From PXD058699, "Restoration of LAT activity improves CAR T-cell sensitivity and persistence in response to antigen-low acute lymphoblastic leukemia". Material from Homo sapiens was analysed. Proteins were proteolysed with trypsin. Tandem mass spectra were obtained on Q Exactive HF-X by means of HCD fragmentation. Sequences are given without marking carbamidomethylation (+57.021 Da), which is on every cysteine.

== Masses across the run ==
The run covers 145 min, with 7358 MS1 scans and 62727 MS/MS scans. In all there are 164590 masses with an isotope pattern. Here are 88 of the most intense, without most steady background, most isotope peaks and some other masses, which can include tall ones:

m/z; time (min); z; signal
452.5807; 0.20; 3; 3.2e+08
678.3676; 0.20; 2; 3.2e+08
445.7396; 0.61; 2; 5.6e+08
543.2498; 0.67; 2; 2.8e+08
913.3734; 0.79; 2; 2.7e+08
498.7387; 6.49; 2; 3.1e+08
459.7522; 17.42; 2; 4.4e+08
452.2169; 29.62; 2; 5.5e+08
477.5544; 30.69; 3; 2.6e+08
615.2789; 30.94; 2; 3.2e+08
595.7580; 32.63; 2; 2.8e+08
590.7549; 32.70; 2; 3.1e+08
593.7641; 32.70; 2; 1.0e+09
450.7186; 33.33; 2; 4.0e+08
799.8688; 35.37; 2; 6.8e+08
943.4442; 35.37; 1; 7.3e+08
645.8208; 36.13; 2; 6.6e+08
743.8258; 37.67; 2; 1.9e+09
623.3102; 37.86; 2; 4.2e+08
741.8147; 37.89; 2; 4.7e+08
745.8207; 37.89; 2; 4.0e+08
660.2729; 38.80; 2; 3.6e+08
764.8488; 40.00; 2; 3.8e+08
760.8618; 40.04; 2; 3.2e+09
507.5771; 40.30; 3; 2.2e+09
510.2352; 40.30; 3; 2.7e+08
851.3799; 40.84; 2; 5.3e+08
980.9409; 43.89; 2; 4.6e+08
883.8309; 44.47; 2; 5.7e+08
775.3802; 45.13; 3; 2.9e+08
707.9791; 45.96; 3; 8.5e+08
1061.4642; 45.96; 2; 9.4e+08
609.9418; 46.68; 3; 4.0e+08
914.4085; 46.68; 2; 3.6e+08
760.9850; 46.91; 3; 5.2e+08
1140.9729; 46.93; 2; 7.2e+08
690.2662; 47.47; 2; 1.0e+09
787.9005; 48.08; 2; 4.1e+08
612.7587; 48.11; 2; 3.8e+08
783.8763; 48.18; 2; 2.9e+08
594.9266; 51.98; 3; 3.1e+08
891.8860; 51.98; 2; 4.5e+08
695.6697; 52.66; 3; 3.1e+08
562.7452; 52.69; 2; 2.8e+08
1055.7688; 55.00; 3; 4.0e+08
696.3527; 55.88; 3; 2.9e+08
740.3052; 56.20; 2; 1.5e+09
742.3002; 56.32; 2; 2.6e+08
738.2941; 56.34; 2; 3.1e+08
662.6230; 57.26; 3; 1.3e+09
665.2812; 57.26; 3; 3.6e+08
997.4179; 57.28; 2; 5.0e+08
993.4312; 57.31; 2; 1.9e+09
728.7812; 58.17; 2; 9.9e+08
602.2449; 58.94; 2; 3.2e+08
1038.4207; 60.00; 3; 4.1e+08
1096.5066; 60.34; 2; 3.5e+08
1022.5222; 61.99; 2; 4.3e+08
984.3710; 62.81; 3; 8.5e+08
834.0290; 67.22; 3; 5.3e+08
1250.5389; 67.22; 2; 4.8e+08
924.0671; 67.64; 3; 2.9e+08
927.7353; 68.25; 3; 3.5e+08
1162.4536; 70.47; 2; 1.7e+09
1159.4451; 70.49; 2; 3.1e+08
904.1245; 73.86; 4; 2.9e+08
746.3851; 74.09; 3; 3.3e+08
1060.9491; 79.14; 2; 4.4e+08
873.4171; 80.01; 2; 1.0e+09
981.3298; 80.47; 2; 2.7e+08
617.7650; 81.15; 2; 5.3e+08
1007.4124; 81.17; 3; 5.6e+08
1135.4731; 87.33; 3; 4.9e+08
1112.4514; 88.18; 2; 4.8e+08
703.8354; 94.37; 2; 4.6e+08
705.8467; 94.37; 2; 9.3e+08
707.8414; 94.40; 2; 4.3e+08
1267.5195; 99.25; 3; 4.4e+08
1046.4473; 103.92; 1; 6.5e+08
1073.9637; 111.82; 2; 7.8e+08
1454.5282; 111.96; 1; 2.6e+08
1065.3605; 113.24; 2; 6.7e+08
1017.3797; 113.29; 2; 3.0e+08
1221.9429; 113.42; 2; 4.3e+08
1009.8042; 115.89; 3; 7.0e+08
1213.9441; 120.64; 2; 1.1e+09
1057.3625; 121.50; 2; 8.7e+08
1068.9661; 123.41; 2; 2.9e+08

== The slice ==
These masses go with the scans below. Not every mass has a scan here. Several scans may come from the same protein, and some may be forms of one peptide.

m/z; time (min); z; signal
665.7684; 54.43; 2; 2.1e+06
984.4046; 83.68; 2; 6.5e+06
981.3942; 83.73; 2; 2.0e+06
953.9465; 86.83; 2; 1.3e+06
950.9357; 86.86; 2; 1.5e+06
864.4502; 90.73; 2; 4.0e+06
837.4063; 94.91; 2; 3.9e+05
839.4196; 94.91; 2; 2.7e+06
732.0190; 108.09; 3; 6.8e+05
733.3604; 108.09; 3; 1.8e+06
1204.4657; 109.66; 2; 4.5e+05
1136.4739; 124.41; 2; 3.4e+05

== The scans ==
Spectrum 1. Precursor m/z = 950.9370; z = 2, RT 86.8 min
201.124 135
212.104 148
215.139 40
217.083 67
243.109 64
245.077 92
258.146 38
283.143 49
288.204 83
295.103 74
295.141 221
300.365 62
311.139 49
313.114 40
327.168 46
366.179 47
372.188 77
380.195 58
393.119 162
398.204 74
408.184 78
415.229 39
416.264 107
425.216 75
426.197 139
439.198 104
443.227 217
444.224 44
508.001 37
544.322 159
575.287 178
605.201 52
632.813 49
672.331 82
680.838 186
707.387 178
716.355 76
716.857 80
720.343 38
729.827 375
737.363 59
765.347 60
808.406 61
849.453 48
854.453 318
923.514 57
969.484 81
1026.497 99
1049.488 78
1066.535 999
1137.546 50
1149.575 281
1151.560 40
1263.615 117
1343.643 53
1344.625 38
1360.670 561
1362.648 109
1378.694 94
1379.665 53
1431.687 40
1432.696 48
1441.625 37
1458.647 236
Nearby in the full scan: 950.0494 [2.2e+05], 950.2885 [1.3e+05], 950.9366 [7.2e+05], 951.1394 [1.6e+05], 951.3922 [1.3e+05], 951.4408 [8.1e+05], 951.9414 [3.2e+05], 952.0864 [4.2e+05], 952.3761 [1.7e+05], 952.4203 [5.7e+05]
Best candidate: SLGNAPNT(+79.97)PDFYQQLR
Reliability: 99%
Other candidates: nothing close
Protein: cGMP-inhibited 3',5'-cyclic phosphodiesterase 3B (PDE3B, Q13370)
Interpreted peaks: 288.204 y2; 416.264 y3; 544.322 y4; 707.387 y5; 854.453 y6; 969.484 y7; 1066.535 y8; 1458.647 y11; 729.827 y11^2; 765.347 y12^2; 201.124 b2; 258.146 b3; 372.188 b4; 443.227 b5; 1149.575 y9-H3PO4; 575.287 y9-H3PO4^2; 1263.615 y10-H3PO4; 1360.670 y11-H3PO4; 1441.625 y11-NH3; 680.838 y11-H3PO4^2; 716.355 y12-H3PO4^2; 425.216 b5-H2O; 426.197 b5-NH3; 737.363 b8-H3PO4; 415.229 a5; 212.104 int. PN; 243.109 int. GNA; 283.143 int. NAP; 311.139 int. FY; 393.119 int. PNT(+79.97); 439.198 int. FYQ; 605.201 int. PNT(+79.97)PD; 716.857 y12-H3PO4^2+i

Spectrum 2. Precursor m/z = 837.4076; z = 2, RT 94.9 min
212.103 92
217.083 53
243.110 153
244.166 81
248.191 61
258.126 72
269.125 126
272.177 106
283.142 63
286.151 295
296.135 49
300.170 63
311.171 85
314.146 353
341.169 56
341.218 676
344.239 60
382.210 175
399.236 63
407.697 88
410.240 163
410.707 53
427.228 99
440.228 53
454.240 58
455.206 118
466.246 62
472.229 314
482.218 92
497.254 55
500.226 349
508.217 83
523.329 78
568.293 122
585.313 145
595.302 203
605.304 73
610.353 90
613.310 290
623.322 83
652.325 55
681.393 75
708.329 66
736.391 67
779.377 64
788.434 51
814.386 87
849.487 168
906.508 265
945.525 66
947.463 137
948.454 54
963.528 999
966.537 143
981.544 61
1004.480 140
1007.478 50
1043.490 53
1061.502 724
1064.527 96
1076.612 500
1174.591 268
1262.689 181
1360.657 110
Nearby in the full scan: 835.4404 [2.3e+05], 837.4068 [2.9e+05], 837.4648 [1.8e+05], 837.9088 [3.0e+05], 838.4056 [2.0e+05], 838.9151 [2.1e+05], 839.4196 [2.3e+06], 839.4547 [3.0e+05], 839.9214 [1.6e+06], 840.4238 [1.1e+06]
Best candidate: GGAGAWLGGPAASLS(+79.97)PPK
Reliability: 99%
Other candidates: nothing close
Protein: snRNA-activating protein complex subunit 4 (SNAPC4, Q5SXM2)
Interpreted peaks: 244.166 y2; 341.218 y3; 508.217 y4; 708.329 y6; 779.377 y7; 947.463 y9; 1004.480 y10; 1061.502 y11; 1174.591 y12; 1360.657 y13; 243.110 b4; 314.146 b5; 500.226 b6; 613.310 b7; 410.240 y4-H3PO4; 523.329 y5-H3PO4; 610.353 y6-H3PO4; 681.393 y7-H3PO4; 849.487 y9-H3PO4; 906.508 y10-H3PO4; 963.528 y11-H3PO4; 1043.490 y11-H2O; 1076.612 y12-H3PO4; 1262.689 y13-H3PO4; 296.135 b5-H2O; 482.218 b6-H2O; 595.302 b7-H2O; 652.325 b8-H2O; 286.151 a5; 472.229 a6; 585.313 a7; 212.103 int. GGP; 258.126 int. AW; 272.177 int. WL-CO; 283.142 int. GGPA; 300.170 int. WL

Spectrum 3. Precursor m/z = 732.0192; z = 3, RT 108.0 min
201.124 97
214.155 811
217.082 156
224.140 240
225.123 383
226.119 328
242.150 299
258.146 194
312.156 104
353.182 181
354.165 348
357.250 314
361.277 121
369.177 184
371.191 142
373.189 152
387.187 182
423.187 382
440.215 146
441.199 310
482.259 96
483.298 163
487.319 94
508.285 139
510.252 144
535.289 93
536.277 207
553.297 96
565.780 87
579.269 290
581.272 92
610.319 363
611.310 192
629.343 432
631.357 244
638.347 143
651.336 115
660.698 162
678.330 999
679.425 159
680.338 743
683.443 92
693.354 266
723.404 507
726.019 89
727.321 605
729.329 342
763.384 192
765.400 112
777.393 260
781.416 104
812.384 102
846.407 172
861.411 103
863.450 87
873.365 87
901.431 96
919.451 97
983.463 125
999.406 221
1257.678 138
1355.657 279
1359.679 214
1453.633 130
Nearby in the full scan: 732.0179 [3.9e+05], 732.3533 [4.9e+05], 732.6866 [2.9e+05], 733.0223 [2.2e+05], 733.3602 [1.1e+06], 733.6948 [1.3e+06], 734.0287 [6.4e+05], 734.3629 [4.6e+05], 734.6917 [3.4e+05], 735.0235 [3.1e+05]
Best candidate: QLESIGIPQFHS(+79.97)PVGS(+79.97)PLK
Reliability: 99%
Other candidates: nothing close
Protein: Mitogen-activated protein kinase 6 (MAPK6, Q16659)
Interpreted peaks: 357.250 y3; 581.272 y5; 680.338 y6; 777.393 y7; 1453.633 y12; 727.321 y12^2; 812.384 y14^2; 242.150 b2; 371.191 b3; 483.298 y5-H3PO4; 679.425 y7-H3PO4; 846.407 y8-H3PO4; 983.463 y9-H3PO4; 565.780 y10-H3PO4^2; 1355.657 y12-H3PO4; 678.330 y12-H3PO4^2; 763.384 y14-H3PO4^2; 863.450 y16-H3PO4^2; 224.140 b2-H2O; 225.123 b2-NH3; 353.182 b3-H2O; 354.165 b3-NH3; 440.215 b4-H2O; 441.199 b4-NH3; 553.297 b5-H2O; 610.319 b6-H2O; 611.310 b6-NH3; 723.404 b7-H2O; 214.155 a2; 726.019 p-H2O^3; 201.124 int. SI; 217.082 int. ES; 226.119 int. PQ; 258.146 int. SIG; 373.189 int. PQF; 387.187 int. ESIG

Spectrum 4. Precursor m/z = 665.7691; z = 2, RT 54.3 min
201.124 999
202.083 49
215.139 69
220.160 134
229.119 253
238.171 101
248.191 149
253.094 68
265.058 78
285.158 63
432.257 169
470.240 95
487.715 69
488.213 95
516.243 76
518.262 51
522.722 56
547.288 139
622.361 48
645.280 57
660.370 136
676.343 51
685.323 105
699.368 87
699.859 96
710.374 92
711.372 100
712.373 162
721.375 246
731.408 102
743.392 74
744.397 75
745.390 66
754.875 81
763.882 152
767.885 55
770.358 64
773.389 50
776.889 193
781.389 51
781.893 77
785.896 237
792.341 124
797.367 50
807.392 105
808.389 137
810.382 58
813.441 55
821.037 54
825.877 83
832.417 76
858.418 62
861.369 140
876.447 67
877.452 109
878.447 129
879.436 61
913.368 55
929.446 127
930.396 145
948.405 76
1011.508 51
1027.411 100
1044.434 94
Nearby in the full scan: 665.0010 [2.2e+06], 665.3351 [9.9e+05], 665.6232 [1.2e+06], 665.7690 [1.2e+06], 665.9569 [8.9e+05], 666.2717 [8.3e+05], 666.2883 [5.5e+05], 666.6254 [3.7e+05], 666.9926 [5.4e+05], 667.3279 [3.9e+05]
Best candidate: GLNSS(+79.97)FETS(+79.97)PK(+4.03)
Reliability: 70%
Other candidates: GLNS(+79.97)SFETS(+79.97)PK(+4.03) (10%); GLNSS(+79.97)FET(+79.97)SPK(+4.03) (5%)
The peaks do not settle the modification site.
Protein: Serine/threonine-protein kinase VRK3 (VRK3, Q8IV63)
Interpreted peaks (first sequence): 248.191 y2; 516.243 y4; 645.280 y5; 792.341 y6; 285.158 b3; 861.369 y7-H3PO4; 948.405 y8-H3PO4

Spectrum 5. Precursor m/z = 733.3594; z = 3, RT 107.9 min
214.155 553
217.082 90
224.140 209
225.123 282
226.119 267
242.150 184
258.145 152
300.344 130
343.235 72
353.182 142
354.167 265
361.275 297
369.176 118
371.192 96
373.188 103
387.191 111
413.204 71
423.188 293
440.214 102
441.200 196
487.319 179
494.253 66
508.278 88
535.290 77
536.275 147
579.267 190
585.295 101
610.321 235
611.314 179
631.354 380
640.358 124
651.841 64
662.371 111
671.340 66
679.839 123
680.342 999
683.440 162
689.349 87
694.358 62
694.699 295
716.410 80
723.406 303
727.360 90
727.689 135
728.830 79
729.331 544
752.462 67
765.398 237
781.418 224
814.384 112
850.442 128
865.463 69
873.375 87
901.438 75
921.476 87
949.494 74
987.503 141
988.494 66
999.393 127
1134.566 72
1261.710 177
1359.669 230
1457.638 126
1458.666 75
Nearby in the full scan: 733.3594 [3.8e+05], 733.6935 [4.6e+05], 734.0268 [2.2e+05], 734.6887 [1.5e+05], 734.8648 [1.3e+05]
Against scan 3, this peptide measures about 4.02 Da heavier. The peaks in common include that scan's b2 and b3. Shifted by that mass, divided by the ion's charge: that scan's y3 to 361.275, y5 to 585.295, y7 to 781.418, y12^2 to 729.331, y14^2 to 814.384.
Best candidate: QLESIGIPQFHS(+79.97)PVGS(+79.97)PLK(+4.03)
Reliability: 99%
Other candidates: nothing close
Protein: Mitogen-activated protein kinase 6 (MAPK6, Q16659)
Interpreted peaks: 361.275 y3; 585.295 y5; 781.418 y7; 729.331 y12^2; 814.384 y14^2; 242.150 b2; 371.192 b3; 487.319 y5-H3PO4; 683.440 y7-H3PO4; 850.442 y8-H3PO4; 987.503 y9-H3PO4; 494.253 y9-H3PO4^2; 1134.566 y10-H3PO4; 1359.669 y12-H3PO4; 680.342 y12-H3PO4^2; 765.398 y14-H3PO4^2; 224.140 b2-H2O; 225.123 b2-NH3; 353.182 b3-H2O; 354.167 b3-NH3; 440.214 b4-H2O; 441.200 b4-NH3; 610.321 b6-H2O; 723.406 b7-H2O; 949.494 b9-NH3; 214.155 a2; 727.360 p-H2O^3; 727.689 p-NH3^3; 217.082 int. ES; 226.119 int. PQ; 258.145 int. SIG; 373.188 int. PQF; 387.191 int. ESIG

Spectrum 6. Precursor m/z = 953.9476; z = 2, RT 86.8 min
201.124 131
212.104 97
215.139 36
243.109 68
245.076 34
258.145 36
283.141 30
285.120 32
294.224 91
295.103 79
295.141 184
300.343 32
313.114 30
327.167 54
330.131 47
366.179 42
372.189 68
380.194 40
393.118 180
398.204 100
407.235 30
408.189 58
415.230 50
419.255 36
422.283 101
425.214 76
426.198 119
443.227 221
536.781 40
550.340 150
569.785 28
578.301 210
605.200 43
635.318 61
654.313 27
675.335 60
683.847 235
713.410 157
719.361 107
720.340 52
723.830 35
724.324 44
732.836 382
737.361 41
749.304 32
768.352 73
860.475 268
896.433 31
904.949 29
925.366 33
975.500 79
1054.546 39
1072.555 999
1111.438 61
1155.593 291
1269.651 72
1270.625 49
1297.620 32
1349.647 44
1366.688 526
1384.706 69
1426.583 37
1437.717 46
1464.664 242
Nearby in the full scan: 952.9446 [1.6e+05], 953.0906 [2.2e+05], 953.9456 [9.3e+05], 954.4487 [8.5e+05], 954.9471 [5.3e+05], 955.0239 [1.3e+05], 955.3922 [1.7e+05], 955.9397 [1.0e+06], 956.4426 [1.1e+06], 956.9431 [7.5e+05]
Relative to scan 1, this peptide measures about 6.02 Da heavier. Recurring here: scan 1's b2, b3, b4 and b5. Moved by the same mass: scan 1's y2 to 294.224, y3 to 422.283, y4 to 550.340, y5 to 713.410, y6 to 860.475.
Best candidate: SLGNAPNT(+79.97)PDFYQQLR(+6.02)
Reliability: 99%
Other candidates: nothing close
Protein: cGMP-inhibited 3',5'-cyclic phosphodiesterase 3B (PDE3B, Q13370)
Interpreted peaks: 294.224 y2; 422.283 y3; 550.340 y4; 713.410 y5; 860.475 y6; 975.500 y7; 1072.555 y8; 536.781 y8^2; 1464.664 y11; 732.836 y11^2; 768.352 y12^2; 201.124 b2; 258.145 b3; 372.189 b4; 443.227 b5; 1054.546 y8-H2O; 1155.593 y9-H3PO4; 578.301 y9-H3PO4^2; 635.318 y10-H3PO4^2; 1366.688 y11-H3PO4; 683.847 y11-H3PO4^2; 723.830 y11-H2O^2; 724.324 y11-NH3^2; 1437.717 y12-H3PO4; 719.361 y12-H3PO4^2; 425.214 b5-H2O; 426.198 b5-NH3; 737.361 b8-H3PO4; 415.230 a5; 904.949 p-H3PO4^2; 212.104 int. PN; 243.109 int. GNA; 283.141 int. NAP; 393.118 int. PNT(+79.97); 605.200 int. PNT(+79.97)PD

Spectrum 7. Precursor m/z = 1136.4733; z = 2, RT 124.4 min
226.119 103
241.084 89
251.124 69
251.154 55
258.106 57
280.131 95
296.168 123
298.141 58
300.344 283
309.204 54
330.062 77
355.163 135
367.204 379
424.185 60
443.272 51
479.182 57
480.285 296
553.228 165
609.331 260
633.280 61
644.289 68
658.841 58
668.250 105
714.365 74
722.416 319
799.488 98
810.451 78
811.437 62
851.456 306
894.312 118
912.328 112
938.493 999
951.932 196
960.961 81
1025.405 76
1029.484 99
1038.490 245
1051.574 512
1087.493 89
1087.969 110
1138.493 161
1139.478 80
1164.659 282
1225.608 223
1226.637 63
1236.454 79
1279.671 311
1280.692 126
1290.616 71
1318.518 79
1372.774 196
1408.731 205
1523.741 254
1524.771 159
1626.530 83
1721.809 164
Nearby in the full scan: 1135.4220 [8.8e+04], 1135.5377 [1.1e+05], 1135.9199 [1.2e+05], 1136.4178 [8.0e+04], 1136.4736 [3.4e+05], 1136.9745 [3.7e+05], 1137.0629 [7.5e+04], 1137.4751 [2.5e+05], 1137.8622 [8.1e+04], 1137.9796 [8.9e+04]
Best candidate: VGS(+79.97)ES(+79.97)EDEDLLSELELADR(+6.02)
Reliability: 99%
Other candidates: nothing close
Protein: snRNA-activating protein complex subunit 4 (SNAPC4, Q5SXM2)
Interpreted peaks: 296.168 y2; 367.204 y3; 480.285 y4; 609.331 y5; 722.416 y6; 851.456 y7; 938.493 y8; 1051.574 y9; 1164.659 y10; 1279.671 y11; 1408.731 y12; 1523.741 y13; 1721.809 y15-H3PO4; 226.119 b3-H3PO4; 355.163 b4-H3PO4; 1087.493 p-H3PO4^2

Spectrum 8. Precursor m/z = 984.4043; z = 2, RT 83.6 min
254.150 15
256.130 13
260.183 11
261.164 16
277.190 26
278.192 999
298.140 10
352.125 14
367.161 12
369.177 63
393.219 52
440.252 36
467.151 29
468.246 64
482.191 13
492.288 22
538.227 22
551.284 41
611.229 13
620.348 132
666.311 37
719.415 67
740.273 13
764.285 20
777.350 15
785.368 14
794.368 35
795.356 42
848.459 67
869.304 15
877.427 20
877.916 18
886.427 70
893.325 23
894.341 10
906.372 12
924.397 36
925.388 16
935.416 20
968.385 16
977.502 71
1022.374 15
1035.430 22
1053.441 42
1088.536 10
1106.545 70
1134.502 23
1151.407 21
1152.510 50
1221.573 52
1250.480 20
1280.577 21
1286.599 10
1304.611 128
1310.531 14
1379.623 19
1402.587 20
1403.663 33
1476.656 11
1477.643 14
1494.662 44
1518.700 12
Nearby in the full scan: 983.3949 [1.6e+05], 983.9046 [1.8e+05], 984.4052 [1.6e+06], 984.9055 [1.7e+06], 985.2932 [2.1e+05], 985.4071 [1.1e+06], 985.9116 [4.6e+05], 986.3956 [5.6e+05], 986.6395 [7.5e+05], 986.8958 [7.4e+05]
Best candidate: ALS(+79.97)DVT(+79.97)DEEEVQVDPR(+6.02)
Reliability: 99%
Other candidates: nothing close
Protein: Mitogen-activated protein kinase 6 (MAPK6, Q16659)
Interpreted peaks: 278.192 y2; 393.219 y3; 492.288 y4; 620.348 y5; 719.415 y6; 848.459 y7; 977.502 y8; 1106.545 y9; 1221.573 y10; 1402.587 y11; 352.125 b3; 467.151 b4; 260.183 y2-H2O; 261.164 y2-NH3; 1088.536 y9-H2O; 1304.611 y11-H3PO4; 1518.700 y13-H3PO4; 254.150 b3-H3PO4; 369.177 b4-H3PO4; 468.246 b5-H3PO4; 764.285 b7-H3PO4; 893.325 b8-H3PO4; 1022.374 b9-H3PO4; 1151.407 b10-H3PO4; 1250.480 b11-H3PO4; 935.416 p-H3PO4^2

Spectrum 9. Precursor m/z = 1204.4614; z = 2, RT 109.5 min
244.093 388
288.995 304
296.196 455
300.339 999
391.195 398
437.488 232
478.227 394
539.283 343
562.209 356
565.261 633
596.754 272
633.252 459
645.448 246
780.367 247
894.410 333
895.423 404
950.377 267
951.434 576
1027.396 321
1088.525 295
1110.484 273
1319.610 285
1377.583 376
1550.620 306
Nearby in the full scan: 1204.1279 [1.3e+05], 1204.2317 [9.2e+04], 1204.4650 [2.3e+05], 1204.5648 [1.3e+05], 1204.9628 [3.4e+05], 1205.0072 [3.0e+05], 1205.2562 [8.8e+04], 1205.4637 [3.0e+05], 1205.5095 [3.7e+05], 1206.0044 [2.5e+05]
Best candidate: LSLFSDGDS(+79.97)S(+79.97)ESEDTLSSSER
Reliability: 25%
Other candidates: LSLFS(+79.97)DGDSS(+79.97)ESEDTLSSSER (15%); LSLFS(+79.97)DGDS(+79.97)SESEDTLSSSER (15%); LS(+79.97)LFSDGDSS(+79.97)ESEDTLSSSER (10%)
The peaks do not settle the modification site.
Protein: Serine/threonine-protein kinase VRK3 (VRK3, Q8IV63), if the peptide is right
Interpreted peaks (first sequence): 391.195 y3; 478.227 y4; 565.261 y5; 894.410 y8; 1110.484 y10; 296.196 b3-H2O

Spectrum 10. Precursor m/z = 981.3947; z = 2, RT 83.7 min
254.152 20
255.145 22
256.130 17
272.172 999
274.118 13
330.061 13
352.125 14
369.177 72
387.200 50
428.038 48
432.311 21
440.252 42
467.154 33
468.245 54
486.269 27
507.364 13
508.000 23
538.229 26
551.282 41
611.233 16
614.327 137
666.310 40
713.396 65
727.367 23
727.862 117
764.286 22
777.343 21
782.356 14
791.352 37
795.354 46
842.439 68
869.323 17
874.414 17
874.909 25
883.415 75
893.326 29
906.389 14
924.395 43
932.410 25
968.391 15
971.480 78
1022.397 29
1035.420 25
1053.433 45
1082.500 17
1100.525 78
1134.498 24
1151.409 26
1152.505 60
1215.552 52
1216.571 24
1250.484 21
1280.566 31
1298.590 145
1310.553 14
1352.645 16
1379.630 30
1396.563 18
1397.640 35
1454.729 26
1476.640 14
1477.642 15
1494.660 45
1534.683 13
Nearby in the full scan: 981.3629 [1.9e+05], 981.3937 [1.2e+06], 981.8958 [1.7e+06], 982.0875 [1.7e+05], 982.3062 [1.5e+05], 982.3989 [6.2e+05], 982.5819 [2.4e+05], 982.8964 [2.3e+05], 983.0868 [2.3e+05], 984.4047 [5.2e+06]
Compared with scan 8, this peptide measures about 6.02 Da lighter. Shared peaks include that scan's b3 and b4. Moved by the same mass: that scan's y2 to 272.172, y3 to 387.200, y4 to 486.269, y5 to 614.327, y6 to 713.396.
Best candidate: ALS(+79.97)DVT(+79.97)DEEEVQVDPR
Reliability: 99%
Other candidates: nothing close
Protein: Mitogen-activated protein kinase 6 (MAPK6, Q16659)
Interpreted peaks: 272.172 y2; 387.200 y3; 486.269 y4; 614.327 y5; 713.396 y6; 842.439 y7; 971.480 y8; 1100.525 y9; 1215.552 y10; 1396.563 y11; 352.125 b3; 467.154 b4; 255.145 y2-NH3; 1298.590 y11-H3PO4; 254.152 b3-H3PO4; 369.177 b4-H3PO4; 468.245 b5-H3PO4; 764.286 b7-H3PO4; 893.326 b8-H3PO4; 1151.409 b10-H3PO4; 1250.484 b11-H3PO4; 932.410 p-H3PO4^2

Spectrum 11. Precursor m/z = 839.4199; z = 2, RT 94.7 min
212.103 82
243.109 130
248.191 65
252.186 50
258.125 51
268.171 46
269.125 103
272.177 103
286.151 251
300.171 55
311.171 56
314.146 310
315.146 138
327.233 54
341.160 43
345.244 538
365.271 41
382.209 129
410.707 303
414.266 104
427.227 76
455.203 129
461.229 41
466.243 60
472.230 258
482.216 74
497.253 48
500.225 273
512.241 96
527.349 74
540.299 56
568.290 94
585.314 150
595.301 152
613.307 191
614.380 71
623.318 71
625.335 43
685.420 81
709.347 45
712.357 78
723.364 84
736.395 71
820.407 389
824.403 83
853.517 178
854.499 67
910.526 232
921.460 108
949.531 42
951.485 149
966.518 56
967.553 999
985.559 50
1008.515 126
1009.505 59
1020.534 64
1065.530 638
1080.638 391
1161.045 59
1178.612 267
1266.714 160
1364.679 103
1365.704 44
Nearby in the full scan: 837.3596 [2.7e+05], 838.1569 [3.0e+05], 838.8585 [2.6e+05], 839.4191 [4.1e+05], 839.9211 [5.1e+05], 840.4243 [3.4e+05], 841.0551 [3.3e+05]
Relative to scan 2, this peptide measures about 4.02 Da heavier. Shared peaks include scan 2's b4, b5, b6 and b7. Shifted by that mass: that scan's y2 to 248.191, y3 to 345.244, y4 to 512.241, y6 to 712.357, y9 to 951.485.
Best candidate: GGAGAWLGGPAASLS(+79.97)PPK(+4.03)
Reliability: 99%
Other candidates: nothing close
Protein: snRNA-activating protein complex subunit 4 (SNAPC4, Q5SXM2)
Interpreted peaks: 248.191 y2; 345.244 y3; 512.241 y4; 712.357 y6; 951.485 y9; 1008.515 y10; 1065.530 y11; 1178.612 y12; 1364.679 y13; 243.109 b4; 314.146 b5; 500.225 b6; 613.307 b7; 824.403 b10; 327.233 y3-H2O; 414.266 y4-H3PO4; 527.349 y5-H3PO4; 614.380 y6-H3PO4; 685.420 y7-H3PO4; 853.517 y9-H3PO4; 910.526 y10-H3PO4; 967.553 y11-H3PO4; 1080.638 y12-H3PO4; 1266.714 y13-H3PO4; 482.216 b6-H2O; 595.301 b7-H2O; 709.347 b9-H2O; 286.151 a5; 472.230 a6; 585.314 a7; 212.103 int. GGP; 258.125 int. AW; 272.177 int. WL-CO; 300.171 int. WL; 315.146 int. GAW

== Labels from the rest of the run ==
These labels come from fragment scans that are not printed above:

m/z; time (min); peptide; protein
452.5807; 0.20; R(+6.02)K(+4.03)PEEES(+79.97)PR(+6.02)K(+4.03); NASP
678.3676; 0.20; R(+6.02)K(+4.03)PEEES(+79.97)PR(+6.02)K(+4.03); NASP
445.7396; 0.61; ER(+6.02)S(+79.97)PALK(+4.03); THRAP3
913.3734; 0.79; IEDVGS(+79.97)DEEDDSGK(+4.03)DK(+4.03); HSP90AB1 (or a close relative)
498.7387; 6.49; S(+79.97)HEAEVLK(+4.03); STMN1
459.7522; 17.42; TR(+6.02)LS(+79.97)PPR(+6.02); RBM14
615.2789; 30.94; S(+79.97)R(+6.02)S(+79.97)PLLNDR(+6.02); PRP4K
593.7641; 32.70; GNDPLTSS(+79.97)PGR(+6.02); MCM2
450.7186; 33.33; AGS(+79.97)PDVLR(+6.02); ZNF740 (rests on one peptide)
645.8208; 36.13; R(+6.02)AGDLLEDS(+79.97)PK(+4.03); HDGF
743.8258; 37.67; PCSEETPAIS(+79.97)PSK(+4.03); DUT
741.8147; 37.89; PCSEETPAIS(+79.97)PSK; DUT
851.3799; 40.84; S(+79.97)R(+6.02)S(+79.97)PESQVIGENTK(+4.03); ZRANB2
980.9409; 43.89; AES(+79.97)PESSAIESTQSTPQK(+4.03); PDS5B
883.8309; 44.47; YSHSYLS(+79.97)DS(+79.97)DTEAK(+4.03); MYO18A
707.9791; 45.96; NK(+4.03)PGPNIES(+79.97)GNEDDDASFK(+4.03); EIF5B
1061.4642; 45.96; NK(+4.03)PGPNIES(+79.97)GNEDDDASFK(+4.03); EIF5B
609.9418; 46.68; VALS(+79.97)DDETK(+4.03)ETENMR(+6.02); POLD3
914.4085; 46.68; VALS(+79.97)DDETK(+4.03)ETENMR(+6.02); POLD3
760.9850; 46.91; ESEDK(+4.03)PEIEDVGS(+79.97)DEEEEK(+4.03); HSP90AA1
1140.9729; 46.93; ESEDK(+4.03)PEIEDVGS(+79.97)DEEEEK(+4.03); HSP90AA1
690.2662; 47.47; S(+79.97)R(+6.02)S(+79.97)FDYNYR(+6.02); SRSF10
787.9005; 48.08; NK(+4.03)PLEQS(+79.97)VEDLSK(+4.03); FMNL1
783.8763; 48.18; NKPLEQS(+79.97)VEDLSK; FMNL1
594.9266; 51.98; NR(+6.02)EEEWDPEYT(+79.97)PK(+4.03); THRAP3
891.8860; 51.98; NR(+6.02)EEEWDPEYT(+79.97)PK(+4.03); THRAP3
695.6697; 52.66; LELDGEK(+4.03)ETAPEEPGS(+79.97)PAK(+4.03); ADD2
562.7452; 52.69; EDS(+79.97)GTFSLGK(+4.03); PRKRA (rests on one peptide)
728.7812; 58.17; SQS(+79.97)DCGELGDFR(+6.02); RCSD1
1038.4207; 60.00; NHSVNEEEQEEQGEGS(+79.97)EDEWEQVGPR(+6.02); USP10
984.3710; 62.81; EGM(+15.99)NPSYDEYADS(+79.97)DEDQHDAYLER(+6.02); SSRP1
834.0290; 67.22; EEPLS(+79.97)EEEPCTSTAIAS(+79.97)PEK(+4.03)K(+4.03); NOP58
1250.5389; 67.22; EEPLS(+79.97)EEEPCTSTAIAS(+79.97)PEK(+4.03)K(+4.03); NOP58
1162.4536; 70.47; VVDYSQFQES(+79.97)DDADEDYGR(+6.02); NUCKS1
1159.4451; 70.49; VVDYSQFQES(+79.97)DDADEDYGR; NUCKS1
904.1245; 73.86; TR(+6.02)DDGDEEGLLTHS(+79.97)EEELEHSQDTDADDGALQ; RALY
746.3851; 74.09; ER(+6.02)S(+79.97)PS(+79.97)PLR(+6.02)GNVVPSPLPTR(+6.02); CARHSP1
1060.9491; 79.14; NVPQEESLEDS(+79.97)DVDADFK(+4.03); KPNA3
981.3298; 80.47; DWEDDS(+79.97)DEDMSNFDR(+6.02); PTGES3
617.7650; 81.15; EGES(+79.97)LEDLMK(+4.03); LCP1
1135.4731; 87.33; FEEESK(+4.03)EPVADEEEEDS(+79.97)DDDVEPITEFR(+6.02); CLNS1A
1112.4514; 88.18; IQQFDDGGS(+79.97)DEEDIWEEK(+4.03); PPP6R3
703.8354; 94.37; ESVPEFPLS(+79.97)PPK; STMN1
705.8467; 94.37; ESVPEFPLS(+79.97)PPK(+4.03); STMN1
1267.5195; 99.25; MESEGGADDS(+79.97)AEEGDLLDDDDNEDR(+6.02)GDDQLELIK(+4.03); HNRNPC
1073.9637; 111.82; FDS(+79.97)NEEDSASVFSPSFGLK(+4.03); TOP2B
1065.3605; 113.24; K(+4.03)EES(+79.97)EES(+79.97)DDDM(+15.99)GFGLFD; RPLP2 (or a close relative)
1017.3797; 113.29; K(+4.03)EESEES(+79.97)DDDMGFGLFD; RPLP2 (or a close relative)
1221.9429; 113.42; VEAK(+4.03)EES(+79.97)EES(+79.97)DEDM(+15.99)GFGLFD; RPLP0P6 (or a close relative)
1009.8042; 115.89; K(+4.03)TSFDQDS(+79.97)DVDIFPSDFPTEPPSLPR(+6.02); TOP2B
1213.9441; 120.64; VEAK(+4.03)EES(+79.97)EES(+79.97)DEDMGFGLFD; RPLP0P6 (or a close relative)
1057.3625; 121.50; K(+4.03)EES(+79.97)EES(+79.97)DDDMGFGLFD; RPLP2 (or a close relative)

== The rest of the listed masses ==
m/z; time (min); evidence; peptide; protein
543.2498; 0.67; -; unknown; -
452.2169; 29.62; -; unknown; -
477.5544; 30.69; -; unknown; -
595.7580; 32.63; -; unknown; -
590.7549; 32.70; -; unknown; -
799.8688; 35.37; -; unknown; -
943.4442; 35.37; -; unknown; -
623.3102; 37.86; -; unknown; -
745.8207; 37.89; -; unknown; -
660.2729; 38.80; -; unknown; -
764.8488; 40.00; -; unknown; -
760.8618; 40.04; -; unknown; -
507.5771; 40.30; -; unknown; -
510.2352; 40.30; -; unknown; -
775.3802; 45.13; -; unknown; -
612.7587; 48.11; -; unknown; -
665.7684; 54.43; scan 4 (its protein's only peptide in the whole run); GLNSS(+79.97)FETS(+79.97)PK(+4.03) (site uncertain); VRK3 (rests on one peptide)
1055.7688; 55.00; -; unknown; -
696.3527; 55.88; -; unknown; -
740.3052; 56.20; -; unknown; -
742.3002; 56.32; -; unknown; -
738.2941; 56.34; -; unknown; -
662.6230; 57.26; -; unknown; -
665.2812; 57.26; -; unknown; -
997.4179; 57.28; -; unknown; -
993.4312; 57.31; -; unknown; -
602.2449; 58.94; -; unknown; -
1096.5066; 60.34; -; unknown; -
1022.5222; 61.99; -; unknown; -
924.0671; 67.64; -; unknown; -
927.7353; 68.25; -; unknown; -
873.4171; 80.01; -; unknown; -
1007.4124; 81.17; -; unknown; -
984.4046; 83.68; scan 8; ALS(+79.97)DVT(+79.97)DEEEVQVDPR(+6.02); MAPK6
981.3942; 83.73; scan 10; ALS(+79.97)DVT(+79.97)DEEEVQVDPR; MAPK6
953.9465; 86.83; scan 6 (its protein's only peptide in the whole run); SLGNAPNT(+79.97)PDFYQQLR(+6.02); PDE3B (rests on one peptide)
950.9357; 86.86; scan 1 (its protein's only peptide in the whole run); SLGNAPNT(+79.97)PDFYQQLR; PDE3B (rests on one peptide)
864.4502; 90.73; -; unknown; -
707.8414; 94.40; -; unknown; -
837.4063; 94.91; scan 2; GGAGAWLGGPAASLS(+79.97)PPK; SNAPC4
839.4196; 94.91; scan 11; GGAGAWLGGPAASLS(+79.97)PPK(+4.03); SNAPC4
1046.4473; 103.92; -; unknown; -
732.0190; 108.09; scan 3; QLESIGIPQFHS(+79.97)PVGS(+79.97)PLK; MAPK6
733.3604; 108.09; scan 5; QLESIGIPQFHS(+79.97)PVGS(+79.97)PLK(+4.03); MAPK6
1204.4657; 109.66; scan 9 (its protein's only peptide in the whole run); LSLFSDGDS(+79.97)S(+79.97)ESEDTLSSSER (only a guess); VRK3, if the peptide is right (rests on one peptide)
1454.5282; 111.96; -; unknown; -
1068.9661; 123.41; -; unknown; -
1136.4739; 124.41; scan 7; VGS(+79.97)ES(+79.97)EDEDLLSELELADR(+6.02); SNAPC4

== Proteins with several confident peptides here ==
- Scans 2, 7 and 11: 2 peptides of snRNA-activating protein complex subunit 4 (SNAPC4, Q5SXM2). These scans cover residues 585-602 and 1396-1414 of its 1469 residues.
- Scans 3, 5, 8 and 10: 2 peptides of Mitogen-activated protein kinase 6 (MAPK6, Q16659). These scans cover residues 384-399 and 673-691 of its 721 residues.